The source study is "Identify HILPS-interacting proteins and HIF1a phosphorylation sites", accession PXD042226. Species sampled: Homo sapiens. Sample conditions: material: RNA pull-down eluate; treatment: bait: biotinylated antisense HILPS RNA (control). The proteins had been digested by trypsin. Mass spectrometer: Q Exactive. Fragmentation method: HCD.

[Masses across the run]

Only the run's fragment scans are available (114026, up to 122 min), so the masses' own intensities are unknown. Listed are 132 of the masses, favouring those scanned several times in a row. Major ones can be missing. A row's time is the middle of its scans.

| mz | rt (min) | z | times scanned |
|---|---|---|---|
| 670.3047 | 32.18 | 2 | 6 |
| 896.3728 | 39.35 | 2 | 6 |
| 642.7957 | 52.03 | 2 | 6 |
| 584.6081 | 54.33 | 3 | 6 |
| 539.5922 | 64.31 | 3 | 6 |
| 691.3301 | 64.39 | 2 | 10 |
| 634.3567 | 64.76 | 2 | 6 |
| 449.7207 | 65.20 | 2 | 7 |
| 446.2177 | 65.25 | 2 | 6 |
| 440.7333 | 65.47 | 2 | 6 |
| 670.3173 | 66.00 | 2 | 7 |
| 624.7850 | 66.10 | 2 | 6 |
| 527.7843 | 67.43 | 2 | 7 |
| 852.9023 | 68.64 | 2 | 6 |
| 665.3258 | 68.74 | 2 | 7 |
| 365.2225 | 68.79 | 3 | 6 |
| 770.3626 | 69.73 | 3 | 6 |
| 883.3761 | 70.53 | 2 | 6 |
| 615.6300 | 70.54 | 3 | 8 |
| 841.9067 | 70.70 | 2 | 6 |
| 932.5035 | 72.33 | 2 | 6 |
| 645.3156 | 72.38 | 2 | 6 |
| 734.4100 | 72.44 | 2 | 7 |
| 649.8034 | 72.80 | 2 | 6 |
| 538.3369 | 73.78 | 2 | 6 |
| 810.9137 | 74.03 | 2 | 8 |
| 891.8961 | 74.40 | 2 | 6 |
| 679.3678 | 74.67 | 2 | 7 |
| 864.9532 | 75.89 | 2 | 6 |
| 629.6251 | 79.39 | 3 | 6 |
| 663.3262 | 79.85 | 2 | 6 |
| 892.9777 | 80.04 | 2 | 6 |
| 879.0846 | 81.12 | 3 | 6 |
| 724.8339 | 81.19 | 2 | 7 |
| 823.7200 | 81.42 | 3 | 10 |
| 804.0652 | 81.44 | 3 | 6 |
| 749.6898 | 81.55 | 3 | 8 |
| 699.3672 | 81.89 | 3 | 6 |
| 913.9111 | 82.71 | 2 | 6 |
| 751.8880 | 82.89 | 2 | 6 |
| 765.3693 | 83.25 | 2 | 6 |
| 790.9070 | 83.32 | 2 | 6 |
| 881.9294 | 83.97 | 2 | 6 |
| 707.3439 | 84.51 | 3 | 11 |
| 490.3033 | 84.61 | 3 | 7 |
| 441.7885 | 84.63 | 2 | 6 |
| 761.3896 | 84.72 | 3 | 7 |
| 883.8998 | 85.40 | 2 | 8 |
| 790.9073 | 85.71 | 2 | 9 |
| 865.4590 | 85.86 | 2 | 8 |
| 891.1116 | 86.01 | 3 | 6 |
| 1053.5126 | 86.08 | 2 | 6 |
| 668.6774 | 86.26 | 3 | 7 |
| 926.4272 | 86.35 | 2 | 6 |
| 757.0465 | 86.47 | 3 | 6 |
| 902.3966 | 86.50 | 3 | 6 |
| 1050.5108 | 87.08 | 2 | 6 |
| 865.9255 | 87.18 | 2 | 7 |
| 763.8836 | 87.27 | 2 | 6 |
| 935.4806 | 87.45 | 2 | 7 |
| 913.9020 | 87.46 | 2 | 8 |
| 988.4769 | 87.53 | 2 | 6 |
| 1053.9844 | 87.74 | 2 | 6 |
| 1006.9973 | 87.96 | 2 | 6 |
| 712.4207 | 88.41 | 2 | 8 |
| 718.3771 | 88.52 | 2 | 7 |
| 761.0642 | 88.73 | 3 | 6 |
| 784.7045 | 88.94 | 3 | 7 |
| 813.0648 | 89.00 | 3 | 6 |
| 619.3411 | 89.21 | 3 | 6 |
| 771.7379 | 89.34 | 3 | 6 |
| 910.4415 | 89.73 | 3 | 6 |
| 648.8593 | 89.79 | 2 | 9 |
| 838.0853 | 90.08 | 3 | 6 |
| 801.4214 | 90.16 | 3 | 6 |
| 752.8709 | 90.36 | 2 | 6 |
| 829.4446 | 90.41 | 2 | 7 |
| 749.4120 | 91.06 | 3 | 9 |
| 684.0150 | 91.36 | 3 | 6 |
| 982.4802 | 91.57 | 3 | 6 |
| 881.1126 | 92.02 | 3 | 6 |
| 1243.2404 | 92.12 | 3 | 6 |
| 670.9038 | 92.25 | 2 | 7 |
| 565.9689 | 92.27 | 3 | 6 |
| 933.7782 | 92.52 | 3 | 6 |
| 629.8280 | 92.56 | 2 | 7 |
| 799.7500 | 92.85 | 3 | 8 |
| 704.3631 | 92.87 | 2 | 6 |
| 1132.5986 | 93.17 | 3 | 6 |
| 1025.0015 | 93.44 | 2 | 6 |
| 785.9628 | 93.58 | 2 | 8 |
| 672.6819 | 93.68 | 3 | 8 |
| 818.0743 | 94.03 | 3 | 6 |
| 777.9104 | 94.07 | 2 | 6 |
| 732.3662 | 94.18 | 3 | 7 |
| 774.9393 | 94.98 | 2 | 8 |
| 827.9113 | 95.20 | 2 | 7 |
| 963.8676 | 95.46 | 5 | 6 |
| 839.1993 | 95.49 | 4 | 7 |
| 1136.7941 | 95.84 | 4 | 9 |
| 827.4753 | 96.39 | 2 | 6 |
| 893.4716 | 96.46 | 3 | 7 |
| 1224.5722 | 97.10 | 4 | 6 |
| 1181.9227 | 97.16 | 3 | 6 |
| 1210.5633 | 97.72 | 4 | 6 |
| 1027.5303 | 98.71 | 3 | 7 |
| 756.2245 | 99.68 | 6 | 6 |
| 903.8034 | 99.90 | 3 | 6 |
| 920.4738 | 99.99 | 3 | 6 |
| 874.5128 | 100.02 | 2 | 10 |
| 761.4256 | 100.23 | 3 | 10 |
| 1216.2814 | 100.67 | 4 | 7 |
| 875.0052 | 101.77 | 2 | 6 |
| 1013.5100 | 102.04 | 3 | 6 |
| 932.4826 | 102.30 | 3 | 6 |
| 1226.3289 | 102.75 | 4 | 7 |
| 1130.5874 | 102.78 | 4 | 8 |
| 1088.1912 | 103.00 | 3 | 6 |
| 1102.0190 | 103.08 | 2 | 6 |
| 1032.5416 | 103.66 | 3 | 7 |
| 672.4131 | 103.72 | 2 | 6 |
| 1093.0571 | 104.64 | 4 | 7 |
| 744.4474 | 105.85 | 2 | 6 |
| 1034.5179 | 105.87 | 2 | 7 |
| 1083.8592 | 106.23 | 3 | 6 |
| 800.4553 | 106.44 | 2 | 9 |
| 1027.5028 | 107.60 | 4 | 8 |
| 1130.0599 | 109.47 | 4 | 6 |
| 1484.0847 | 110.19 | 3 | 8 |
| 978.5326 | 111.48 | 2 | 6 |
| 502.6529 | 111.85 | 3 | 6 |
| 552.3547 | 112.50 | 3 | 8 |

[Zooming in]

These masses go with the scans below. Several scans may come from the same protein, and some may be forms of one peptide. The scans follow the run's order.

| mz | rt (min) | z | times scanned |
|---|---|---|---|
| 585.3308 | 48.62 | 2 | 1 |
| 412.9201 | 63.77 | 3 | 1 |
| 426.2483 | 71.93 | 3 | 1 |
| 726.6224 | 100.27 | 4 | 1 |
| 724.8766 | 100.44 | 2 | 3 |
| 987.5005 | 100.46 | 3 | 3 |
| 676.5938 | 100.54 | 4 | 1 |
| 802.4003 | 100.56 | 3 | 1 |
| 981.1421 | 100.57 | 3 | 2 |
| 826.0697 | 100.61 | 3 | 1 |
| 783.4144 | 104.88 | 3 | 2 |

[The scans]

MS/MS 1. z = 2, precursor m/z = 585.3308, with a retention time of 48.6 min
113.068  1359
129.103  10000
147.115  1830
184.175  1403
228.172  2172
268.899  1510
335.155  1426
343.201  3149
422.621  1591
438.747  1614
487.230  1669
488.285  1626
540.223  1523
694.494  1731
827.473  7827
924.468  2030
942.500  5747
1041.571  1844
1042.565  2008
First choice: KVDVYGYVVK
Est. probability: 0.99
From: Receptor-type tyrosine-protein phosphatase C (PTPRC, P08575)
Fragment ions:
129.103  y1-H2O+
147.115  y1+
228.172  b2+
343.201  b3+
827.473  y7+
942.500  y8+
1041.571  y9+

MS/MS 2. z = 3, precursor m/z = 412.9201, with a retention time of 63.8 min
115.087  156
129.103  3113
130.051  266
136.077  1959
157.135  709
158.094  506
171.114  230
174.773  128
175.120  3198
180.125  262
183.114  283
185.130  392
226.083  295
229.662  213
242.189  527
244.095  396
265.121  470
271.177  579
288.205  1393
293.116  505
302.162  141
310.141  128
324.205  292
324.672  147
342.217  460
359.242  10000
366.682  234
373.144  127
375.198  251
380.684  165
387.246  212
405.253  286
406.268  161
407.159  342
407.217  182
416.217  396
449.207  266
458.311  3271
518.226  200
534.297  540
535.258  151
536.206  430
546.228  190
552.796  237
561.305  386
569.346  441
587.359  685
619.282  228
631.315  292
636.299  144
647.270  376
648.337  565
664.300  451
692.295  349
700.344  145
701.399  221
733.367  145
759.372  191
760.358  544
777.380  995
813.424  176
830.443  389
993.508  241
First choice: AVEKHTLVALR
Est. probability: 0.99
From: cGMP-dependent 3',5'-cyclic phosphodiesterase (PDE2A, O00408)
Fragment ions:
157.135  internal AL-CO
158.094  y1-NH3+
171.114  b2+
175.120  y1+
180.125  y3++
185.130  internal AL
229.662  y4++
271.177  y2-NH3+
288.205  y2+
342.217  y3-NH3+
359.242  y3+
405.253  y7++
458.311  y4+

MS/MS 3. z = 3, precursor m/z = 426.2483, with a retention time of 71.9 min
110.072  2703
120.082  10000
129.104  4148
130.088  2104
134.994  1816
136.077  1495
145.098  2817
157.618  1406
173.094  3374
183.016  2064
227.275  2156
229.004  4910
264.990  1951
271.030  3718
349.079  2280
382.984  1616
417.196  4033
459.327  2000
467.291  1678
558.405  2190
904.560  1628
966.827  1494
First choice: not identified

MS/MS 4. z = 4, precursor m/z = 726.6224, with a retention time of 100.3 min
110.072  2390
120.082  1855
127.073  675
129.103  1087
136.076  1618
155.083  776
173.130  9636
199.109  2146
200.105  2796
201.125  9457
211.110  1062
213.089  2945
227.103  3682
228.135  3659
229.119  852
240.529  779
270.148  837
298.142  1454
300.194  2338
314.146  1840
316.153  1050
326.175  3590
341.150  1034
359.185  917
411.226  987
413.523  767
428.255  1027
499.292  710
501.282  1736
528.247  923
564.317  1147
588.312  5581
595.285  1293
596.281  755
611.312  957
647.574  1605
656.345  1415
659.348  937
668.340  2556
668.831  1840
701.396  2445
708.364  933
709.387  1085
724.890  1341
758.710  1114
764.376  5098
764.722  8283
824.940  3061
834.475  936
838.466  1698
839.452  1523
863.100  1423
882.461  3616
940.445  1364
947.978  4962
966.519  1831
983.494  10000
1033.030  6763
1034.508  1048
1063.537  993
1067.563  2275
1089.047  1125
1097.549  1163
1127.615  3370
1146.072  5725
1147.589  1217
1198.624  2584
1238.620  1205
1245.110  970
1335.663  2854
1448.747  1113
First choice: SLVQANPEVAMDSIIHMTQHISPTQR
Est. probability: 0.99
From: Acetyl-CoA carboxylase 1 (ACACA, Q13085)
Fragment ions:
110.072  H immonium
173.130  a2+
199.109  internal PT
200.105  internal QA
201.125  b2+
211.110  internal EV-H2O
227.103  internal PE
228.135  internal VQ
229.119  internal EV
298.142  internal DSI-H2O
300.194  b3+
314.146  internal QAN
316.153  internal DSI
326.175  internal PEV
341.150  internal NPE
411.226  b4-NH3+
428.255  b4+
499.292  b5+
501.282  y4+
588.312  y5+
668.340  y11++
701.396  y6+
724.890  y12++
764.376  y20+++
824.940  y14++
838.466  y7+
882.461  y15++
947.978  y16++
966.519  y8+
983.494  y17++
1033.030  y18++
1067.563  y9+
1089.047  y19-NH3++
1097.549  y19++
1146.072  y20++
1198.624  y10+
1238.620  y22++
1335.663  y11+
1448.747  y12+

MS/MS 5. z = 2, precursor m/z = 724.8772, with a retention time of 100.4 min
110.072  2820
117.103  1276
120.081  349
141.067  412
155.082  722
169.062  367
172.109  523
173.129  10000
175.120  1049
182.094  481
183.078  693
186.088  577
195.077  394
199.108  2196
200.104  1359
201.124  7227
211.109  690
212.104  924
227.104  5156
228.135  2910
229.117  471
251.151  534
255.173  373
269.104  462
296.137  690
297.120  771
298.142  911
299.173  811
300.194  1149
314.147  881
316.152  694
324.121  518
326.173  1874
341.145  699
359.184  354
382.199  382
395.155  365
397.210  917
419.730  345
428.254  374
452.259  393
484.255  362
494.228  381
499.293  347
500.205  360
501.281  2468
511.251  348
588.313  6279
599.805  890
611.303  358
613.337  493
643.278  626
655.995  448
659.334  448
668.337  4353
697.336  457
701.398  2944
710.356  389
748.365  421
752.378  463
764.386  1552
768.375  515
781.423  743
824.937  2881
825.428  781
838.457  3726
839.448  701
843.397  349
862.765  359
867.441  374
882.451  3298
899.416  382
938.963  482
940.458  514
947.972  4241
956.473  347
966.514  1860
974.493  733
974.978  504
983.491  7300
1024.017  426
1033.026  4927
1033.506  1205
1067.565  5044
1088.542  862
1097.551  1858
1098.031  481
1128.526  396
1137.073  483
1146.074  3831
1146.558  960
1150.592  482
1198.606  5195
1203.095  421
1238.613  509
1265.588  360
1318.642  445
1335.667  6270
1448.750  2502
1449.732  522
Against scan 4, the neutral mass is about 1454.72 Da lighter. The peaks in common include that scan's y5+, y6+, y7+, y8+, y9+, y10+, y11+ and y11++.
First choice: IHMTQHISPTQR
Est. probability: 0.99
From: Acetyl-CoA carboxylase 1 (ACACA, Q13085)
Fragment ions:
110.072  H immonium
175.120  y1+
251.151  b2+
419.730  y7++
484.255  y4-NH3+
501.281  y4+
588.313  y5+
599.805  y10++
611.303  b5+
659.334  y11-H2O++
668.337  y11++
701.398  y6+
748.365  b6+
838.457  y7+
966.514  y8+
1067.565  y9+
1198.606  y10+
1318.642  y11-NH3+
1335.667  y11+
1448.750  precursor+

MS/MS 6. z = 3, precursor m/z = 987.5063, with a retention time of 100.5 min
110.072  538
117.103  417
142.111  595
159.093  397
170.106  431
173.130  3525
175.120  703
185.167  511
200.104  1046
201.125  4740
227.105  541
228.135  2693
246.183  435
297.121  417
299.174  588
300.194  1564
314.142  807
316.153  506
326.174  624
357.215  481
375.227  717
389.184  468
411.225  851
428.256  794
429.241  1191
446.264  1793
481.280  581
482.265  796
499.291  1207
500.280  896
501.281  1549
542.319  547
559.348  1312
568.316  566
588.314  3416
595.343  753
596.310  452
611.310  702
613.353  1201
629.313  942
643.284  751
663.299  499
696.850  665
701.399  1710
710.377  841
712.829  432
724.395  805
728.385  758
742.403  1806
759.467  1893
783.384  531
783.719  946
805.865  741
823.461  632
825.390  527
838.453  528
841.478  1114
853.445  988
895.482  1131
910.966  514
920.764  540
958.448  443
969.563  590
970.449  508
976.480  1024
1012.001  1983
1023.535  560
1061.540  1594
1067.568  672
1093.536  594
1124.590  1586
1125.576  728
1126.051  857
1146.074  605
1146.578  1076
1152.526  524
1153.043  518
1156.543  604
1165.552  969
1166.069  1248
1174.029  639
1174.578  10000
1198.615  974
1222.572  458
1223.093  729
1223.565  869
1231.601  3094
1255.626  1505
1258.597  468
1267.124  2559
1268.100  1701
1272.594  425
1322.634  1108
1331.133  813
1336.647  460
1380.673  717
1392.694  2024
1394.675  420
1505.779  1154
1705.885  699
Against scan 4, the neutral mass is about 57.04 Da heavier. Shared peaks include scan 4's b2+, b3+, b4+, b5+, y4+, y5+ and y6+. Moved by the same mass, divided by the ion's charge: scan 4's y8+ to 1023.535, y9+ to 1124.590, y11+ to 1392.694, y11++ to 696.850, y12+ to 1505.779.
First choice: SLVQANPEVAMDSIIHMTQH(cam)ISPTQR
Est. probability: 0.75
From: Acetyl-CoA carboxylase 1 (ACACA, Q13085), if the peptide is right
Fragment ions:
110.072  H immonium
173.130  a2+
175.120  y1+
200.104  internal QA
201.125  b2+
227.105  internal PE
228.135  internal VQ
299.174  internal VQA
300.194  b3+
316.153  internal DSI
326.174  internal PEV
411.225  b4-NH3+
428.256  b4+
429.241  internal DSII
481.280  b5-H2O+
482.265  b5-NH3+
499.291  b5+
501.281  y4+
588.314  y5+
596.310  b6-NH3+
643.284  internal PEVAMD
696.850  y11++
701.399  y6+
710.377  b7+
853.445  b16++
895.482  y7+
910.966  y15++
976.480  y16++
1012.001  y17++
1023.535  y8+
1061.540  y18++
1124.590  y9+
1126.051  y19++
1166.069  y20-NH3++
1174.578  y20++
1223.093  y21-NH3++
1231.601  y21++
1255.626  y10+
1258.597  y22-NH3++
1267.124  y22++
1322.634  y23-NH3++
1331.133  y23++
1380.673  y24++
1392.694  y11+
1505.779  y12+
1705.885  b16+

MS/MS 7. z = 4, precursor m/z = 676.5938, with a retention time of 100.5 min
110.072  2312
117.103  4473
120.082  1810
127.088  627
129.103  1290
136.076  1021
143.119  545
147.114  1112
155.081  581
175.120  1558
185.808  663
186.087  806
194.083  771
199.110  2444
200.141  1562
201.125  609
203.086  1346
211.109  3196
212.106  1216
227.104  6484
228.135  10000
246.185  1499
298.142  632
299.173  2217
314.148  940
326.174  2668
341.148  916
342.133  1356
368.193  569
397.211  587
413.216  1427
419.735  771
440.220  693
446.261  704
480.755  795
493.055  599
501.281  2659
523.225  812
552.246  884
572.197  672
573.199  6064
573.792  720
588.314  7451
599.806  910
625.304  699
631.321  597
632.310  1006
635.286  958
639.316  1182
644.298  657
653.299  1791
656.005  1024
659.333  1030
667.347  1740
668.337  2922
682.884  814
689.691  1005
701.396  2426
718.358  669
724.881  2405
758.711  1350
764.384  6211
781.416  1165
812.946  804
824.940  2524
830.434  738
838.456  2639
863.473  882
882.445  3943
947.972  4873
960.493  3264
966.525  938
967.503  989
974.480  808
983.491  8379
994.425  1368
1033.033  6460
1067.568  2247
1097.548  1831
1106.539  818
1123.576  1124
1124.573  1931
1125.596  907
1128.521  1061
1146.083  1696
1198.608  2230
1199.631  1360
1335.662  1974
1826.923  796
Compared with scan 4, this peptide measures about 200.11 Da lighter. The peaks in common include that scan's y14++, y15++, y16++, y17++, y18++, y19++, y20++ and y20+++. Shifted by that mass: that scan's b4+ to 228.135 (b2+ here), b5+ to 299.173 (b3+ here).
First choice: VQANPEVAMDSIIHMTQHISPTQR
Est. probability: 0.99
From: Acetyl-CoA carboxylase 1 (ACACA, Q13085)
Fragment ions:
110.072  H immonium
175.120  y1+
186.087  internal AN
199.110  internal PT
200.141  a2+
201.125  internal SI
203.086  internal AM
211.109  b2-NH3+
212.106  internal NP
227.104  internal PE
228.135  b2+
299.173  b3+
314.148  internal QAN
326.174  internal PEV
341.148  internal NPE
397.211  internal PEVA
413.216  b4+
419.735  y7++
440.220  internal NPEV
501.281  y4+
588.314  y5+
599.806  y10++
632.310  y16+++
639.316  b6+
656.005  y17+++
659.333  y11-H2O++
668.337  y11++
701.396  y6+
724.881  y12++
764.384  y20+++
781.416  y13++
824.940  y14++
838.456  y7+
882.445  y15++
947.972  y16++
966.525  y8+
974.480  y17-H2O++
983.491  y17++
1033.033  y18++
1067.568  y9+
1097.548  y19++
1146.083  y20++
1198.608  y10+
1335.662  y11+

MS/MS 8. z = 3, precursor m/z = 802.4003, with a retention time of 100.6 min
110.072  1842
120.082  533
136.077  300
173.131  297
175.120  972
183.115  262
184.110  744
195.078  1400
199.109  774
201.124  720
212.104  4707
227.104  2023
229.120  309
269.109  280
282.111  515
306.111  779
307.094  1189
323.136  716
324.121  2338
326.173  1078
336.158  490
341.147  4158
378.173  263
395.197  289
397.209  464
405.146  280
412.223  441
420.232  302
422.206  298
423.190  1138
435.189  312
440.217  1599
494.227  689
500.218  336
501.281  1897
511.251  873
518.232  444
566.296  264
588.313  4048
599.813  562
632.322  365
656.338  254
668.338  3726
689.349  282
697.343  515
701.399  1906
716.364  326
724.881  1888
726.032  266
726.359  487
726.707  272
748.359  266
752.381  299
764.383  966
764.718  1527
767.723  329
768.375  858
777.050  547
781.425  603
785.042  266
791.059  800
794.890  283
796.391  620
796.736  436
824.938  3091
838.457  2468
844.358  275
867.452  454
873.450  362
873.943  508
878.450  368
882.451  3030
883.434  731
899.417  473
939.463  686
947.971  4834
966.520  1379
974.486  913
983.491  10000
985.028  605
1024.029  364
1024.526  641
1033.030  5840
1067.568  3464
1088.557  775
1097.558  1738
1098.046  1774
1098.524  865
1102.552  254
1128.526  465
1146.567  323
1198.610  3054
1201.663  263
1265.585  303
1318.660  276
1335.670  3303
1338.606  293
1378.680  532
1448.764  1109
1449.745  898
Relative to scan 7, this peptide measures about 298.17 Da lighter. Shared peaks include that scan's y13++, y14++, y15++, y16++, y17++, y18++, y19++ and y20+++. Shifted by that mass: scan 7's b6+ to 341.147 (b3+ here).
First choice: NPEVAMDSIIHMTQHISPTQR
Est. probability: 0.99
From: Acetyl-CoA carboxylase 1 (ACACA, Q13085)
Fragment ions:
110.072  H immonium
173.131  internal SI-CO
175.120  y1+
183.115  internal SI-H2O
184.110  a2+
195.078  b2-NH3+
199.109  internal PT
201.124  internal SI
212.104  b2+
227.104  internal PE
229.120  internal EV
269.109  internal HM
323.136  b3-H2O+
324.121  b3-NH3+
326.173  internal PEV
341.147  b3+
397.209  internal PEVA
405.146  internal AMDS
412.223  a4+
422.206  b4-H2O+
423.190  b4-NH3+
440.217  b4+
494.227  b5-NH3+
501.281  y4+
511.251  b5+
588.313  y5+
599.813  y10++
668.338  y11++
701.399  y6+
716.364  y12-NH3++
724.881  y12++
764.383  y20+++
764.718  y20+++ isotope
781.425  y13++
796.391  precursor-H2O+++
824.938  y14++
838.457  y7+
844.358  b8+
873.450  y15-H2O++
873.943  y15-NH3++
882.451  y15++
939.463  y16-NH3++
947.971  y16++
966.520  y8+
974.486  y17-H2O++
983.491  y17++
1024.029  y18-H2O++
1024.526  y18-H2O++ isotope
1033.030  y18++
1067.568  y9+
1097.558  y19++
1198.610  y10+
1335.670  y11+
1448.764  y12+

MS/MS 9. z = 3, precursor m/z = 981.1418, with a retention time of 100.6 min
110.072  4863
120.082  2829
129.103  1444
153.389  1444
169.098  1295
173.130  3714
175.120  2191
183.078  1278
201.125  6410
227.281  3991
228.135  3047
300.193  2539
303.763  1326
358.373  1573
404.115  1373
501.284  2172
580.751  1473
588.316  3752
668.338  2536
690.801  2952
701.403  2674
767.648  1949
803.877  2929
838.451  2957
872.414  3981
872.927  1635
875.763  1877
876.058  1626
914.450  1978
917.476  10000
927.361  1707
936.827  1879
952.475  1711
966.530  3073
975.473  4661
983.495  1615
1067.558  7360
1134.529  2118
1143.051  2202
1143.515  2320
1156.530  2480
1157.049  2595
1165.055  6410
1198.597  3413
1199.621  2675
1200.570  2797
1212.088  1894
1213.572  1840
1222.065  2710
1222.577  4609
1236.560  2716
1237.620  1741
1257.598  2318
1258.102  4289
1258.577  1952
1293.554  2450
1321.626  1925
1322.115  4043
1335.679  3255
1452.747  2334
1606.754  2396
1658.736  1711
Relative to scan 4, this peptide measures about 37.94 Da heavier. Recurring here: that scan's y6+, y7+, y8+, y9+, y10+, y11+, y11++ and y17++. Shifted by that mass, divided by the ion's charge: that scan's y20++ to 1165.055, y22++ to 1257.598.
First choice: SLVQANPEVAMDSIIHMTQHISPTQR + a calcium ion in place of two protons (+37.947 Da) (site open)
Est. probability: 0.90
From: Acetyl-CoA carboxylase 1 (ACACA, Q13085)
Fragment ions:
110.072  H immonium
173.130  a2+
175.120  y1+
201.125  b2+
228.135  internal VQ
300.193  b3+
501.284  y4+
588.316  y5+
668.338  y11++
701.403  y6+
838.451  y7+
872.414  b16++
966.530  y8+
975.473  precursor-NH3+++
983.495  y17++
1067.558  y9+
1156.530  y20-NH3++
1165.055  y20++
1198.597  y10+
1212.088  b22-H2O++
1213.572  y21-NH3++
1222.065  y21++
1222.577  y21++ isotope
1257.598  y22++
1258.102  y22++ isotope
1293.554  b12+
1321.626  y23++
1335.679  y11+
1606.754  b15+

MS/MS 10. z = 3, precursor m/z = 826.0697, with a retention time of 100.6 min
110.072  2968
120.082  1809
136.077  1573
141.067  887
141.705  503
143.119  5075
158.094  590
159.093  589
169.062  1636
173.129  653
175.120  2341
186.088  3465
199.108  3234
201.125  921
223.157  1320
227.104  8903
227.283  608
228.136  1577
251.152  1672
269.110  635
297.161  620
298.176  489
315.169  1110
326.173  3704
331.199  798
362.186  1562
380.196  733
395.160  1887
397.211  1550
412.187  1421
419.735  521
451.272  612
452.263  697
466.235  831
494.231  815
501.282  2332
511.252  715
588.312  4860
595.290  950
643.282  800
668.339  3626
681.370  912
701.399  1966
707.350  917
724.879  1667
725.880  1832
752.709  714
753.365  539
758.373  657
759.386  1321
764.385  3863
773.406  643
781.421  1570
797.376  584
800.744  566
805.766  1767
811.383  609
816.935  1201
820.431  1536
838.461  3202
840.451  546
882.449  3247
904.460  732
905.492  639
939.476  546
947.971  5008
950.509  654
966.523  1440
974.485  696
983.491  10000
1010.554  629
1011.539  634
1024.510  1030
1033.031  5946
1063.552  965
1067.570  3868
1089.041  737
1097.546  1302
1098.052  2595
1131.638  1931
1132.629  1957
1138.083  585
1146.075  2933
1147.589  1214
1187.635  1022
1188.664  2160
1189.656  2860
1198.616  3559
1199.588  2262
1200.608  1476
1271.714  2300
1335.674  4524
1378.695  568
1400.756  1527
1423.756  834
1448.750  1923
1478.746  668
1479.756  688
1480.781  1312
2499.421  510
Against scan 8, the neutral mass is about 71.01 Da heavier. Shared peaks include scan 8's y12++, y13++, y15++, y16++, y17++, y18++, y19++ and y20+++.
First choice: ANPEVAMDSIIHMTQHISPTQR
Est. probability: 0.90
From: Acetyl-CoA carboxylase 1 (ACACA, Q13085)
Fragment ions:
110.072  H immonium
158.094  a2+
169.062  b2-NH3+
173.129  internal SI-CO
175.120  y1+
186.088  b2+
199.108  internal PT
201.125  internal SI
223.157  internal IH-CO
227.104  internal PE
251.152  internal IH
269.110  internal HM
298.176  internal ISP
326.173  internal PEV
395.160  b4-NH3+
397.211  internal PEVA
412.187  b4+
419.735  y7++
451.272  internal SIIH
494.231  b5-NH3+
501.282  y4+
511.252  b5+
588.312  y5+
643.282  internal PEVAMD
668.339  y11++
701.399  y6+
724.879  y12++
764.385  y20+++
781.421  y13++
811.383  b15-NH3++
838.461  y7+
882.449  y15++
947.971  y16++
966.523  y8+
974.485  y17-H2O++
983.491  y17++
1024.510  y18-NH3++
1033.031  y18++
1067.570  y9+
1089.041  y19-NH3++
1097.546  y19++
1098.052  y19++ isotope
1146.075  y20++
1198.616  y10+
1335.674  y11+
1448.750  y12+

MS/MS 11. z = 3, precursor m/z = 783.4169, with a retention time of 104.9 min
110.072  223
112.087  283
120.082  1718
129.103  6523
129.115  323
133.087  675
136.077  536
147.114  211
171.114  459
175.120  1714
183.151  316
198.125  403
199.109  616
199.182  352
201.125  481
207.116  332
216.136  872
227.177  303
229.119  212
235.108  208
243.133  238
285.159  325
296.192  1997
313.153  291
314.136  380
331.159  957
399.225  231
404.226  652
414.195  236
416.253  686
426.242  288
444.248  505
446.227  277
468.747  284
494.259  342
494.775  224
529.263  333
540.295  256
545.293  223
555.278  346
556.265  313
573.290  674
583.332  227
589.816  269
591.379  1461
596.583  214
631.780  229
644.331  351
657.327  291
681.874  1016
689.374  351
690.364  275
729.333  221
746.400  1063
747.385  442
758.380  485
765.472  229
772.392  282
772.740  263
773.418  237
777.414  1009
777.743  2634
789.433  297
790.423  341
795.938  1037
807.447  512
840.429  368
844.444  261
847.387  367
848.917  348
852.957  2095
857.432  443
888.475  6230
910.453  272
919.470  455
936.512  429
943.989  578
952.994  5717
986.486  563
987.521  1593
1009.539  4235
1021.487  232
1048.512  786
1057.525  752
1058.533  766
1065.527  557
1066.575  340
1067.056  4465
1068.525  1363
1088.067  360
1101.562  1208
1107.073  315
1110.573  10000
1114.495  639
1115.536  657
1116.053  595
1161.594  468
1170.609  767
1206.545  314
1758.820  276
First choice: KSDLEANVEALIQ(deam)ETDFLRR
Est. probability: 0.99
Fragment ions:
112.087  R-NH3 immonium
120.082  F immonium
129.115  R immonium
175.120  y1+
198.125  b2-H2O+
199.109  b2-NH3+
199.182  internal LI-CO
201.125  internal DL-CO
216.136  b2+
227.177  internal LI
229.119  internal DL
285.159  internal ANV
296.192  y4++
313.153  b3-H2O+
314.136  b3-NH3+
331.159  b3+
404.226  y6++
416.253  a4+
426.242  b4-H2O+
444.248  b4+
468.747  y7++
529.263  b10++
555.278  b5-H2O+
556.265  b5-NH3+
573.290  b5+
589.816  y9++
591.379  y4+
644.331  b6+
681.874  y11++
689.374  y5-NH3+
746.400  y12++
758.380  b7+
777.414  precursor-H2O+++
777.743  precursor-NH3+++
789.433  y6-H2O+
790.423  y6-NH3+
795.938  y13++
807.447  y6+
840.429  b8-NH3+
844.444  y14-NH3++
852.957  y14++
857.432  b8+
888.475  y15++
919.470  y7-NH3+
943.989  y16-H2O++
952.994  y16++
986.486  b9+
1009.539  y17++
1048.512  y8-NH3+
1057.525  b10+
1058.533  y18-NH3++
1065.527  y8+
1067.056  y18++
1101.562  y19-H2O++
1110.573  y19++
1161.594  y9-NH3+
1170.609  b11+

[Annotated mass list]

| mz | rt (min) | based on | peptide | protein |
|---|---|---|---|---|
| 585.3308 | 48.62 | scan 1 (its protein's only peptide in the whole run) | KVDVYGYVVK | PTPRC (rests on one peptide) |
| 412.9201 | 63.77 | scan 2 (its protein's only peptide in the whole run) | AVEKHTLVALR | PDE2A (rests on one peptide) |
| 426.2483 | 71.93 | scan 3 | unlabelled | - |
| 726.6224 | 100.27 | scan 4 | SLVQANPEVAMDSIIHMTQHISPTQR | ACACA |
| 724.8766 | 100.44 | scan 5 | IHMTQHISPTQR | ACACA |
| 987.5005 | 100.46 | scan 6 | SLVQANPEVAMDSIIHMTQH(cam)ISPTQR (uncertain) | ACACA, if the peptide is right |
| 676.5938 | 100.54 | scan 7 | VQANPEVAMDSIIHMTQHISPTQR | ACACA |
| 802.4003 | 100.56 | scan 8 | NPEVAMDSIIHMTQHISPTQR | ACACA |
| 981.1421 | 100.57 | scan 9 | SLVQANPEVAMDSIIHMTQHISPTQR with a calcium ion in place of two protons (+37.947 Da) (unlocalised) | ACACA |
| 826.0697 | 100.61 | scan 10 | ANPEVAMDSIIHMTQHISPTQR | ACACA |
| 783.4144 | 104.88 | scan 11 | KSDLEANVEALIQ(deam)ETDFLRR | - |

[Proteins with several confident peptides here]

- Scans 4, 5, 7, 8, 9 and 10: 5 peptides of Acetyl-CoA carboxylase 1 (ACACA, Q13085). These scans cover residues 2306-2331 of its 2346 residues. Scan 6 may belong here too.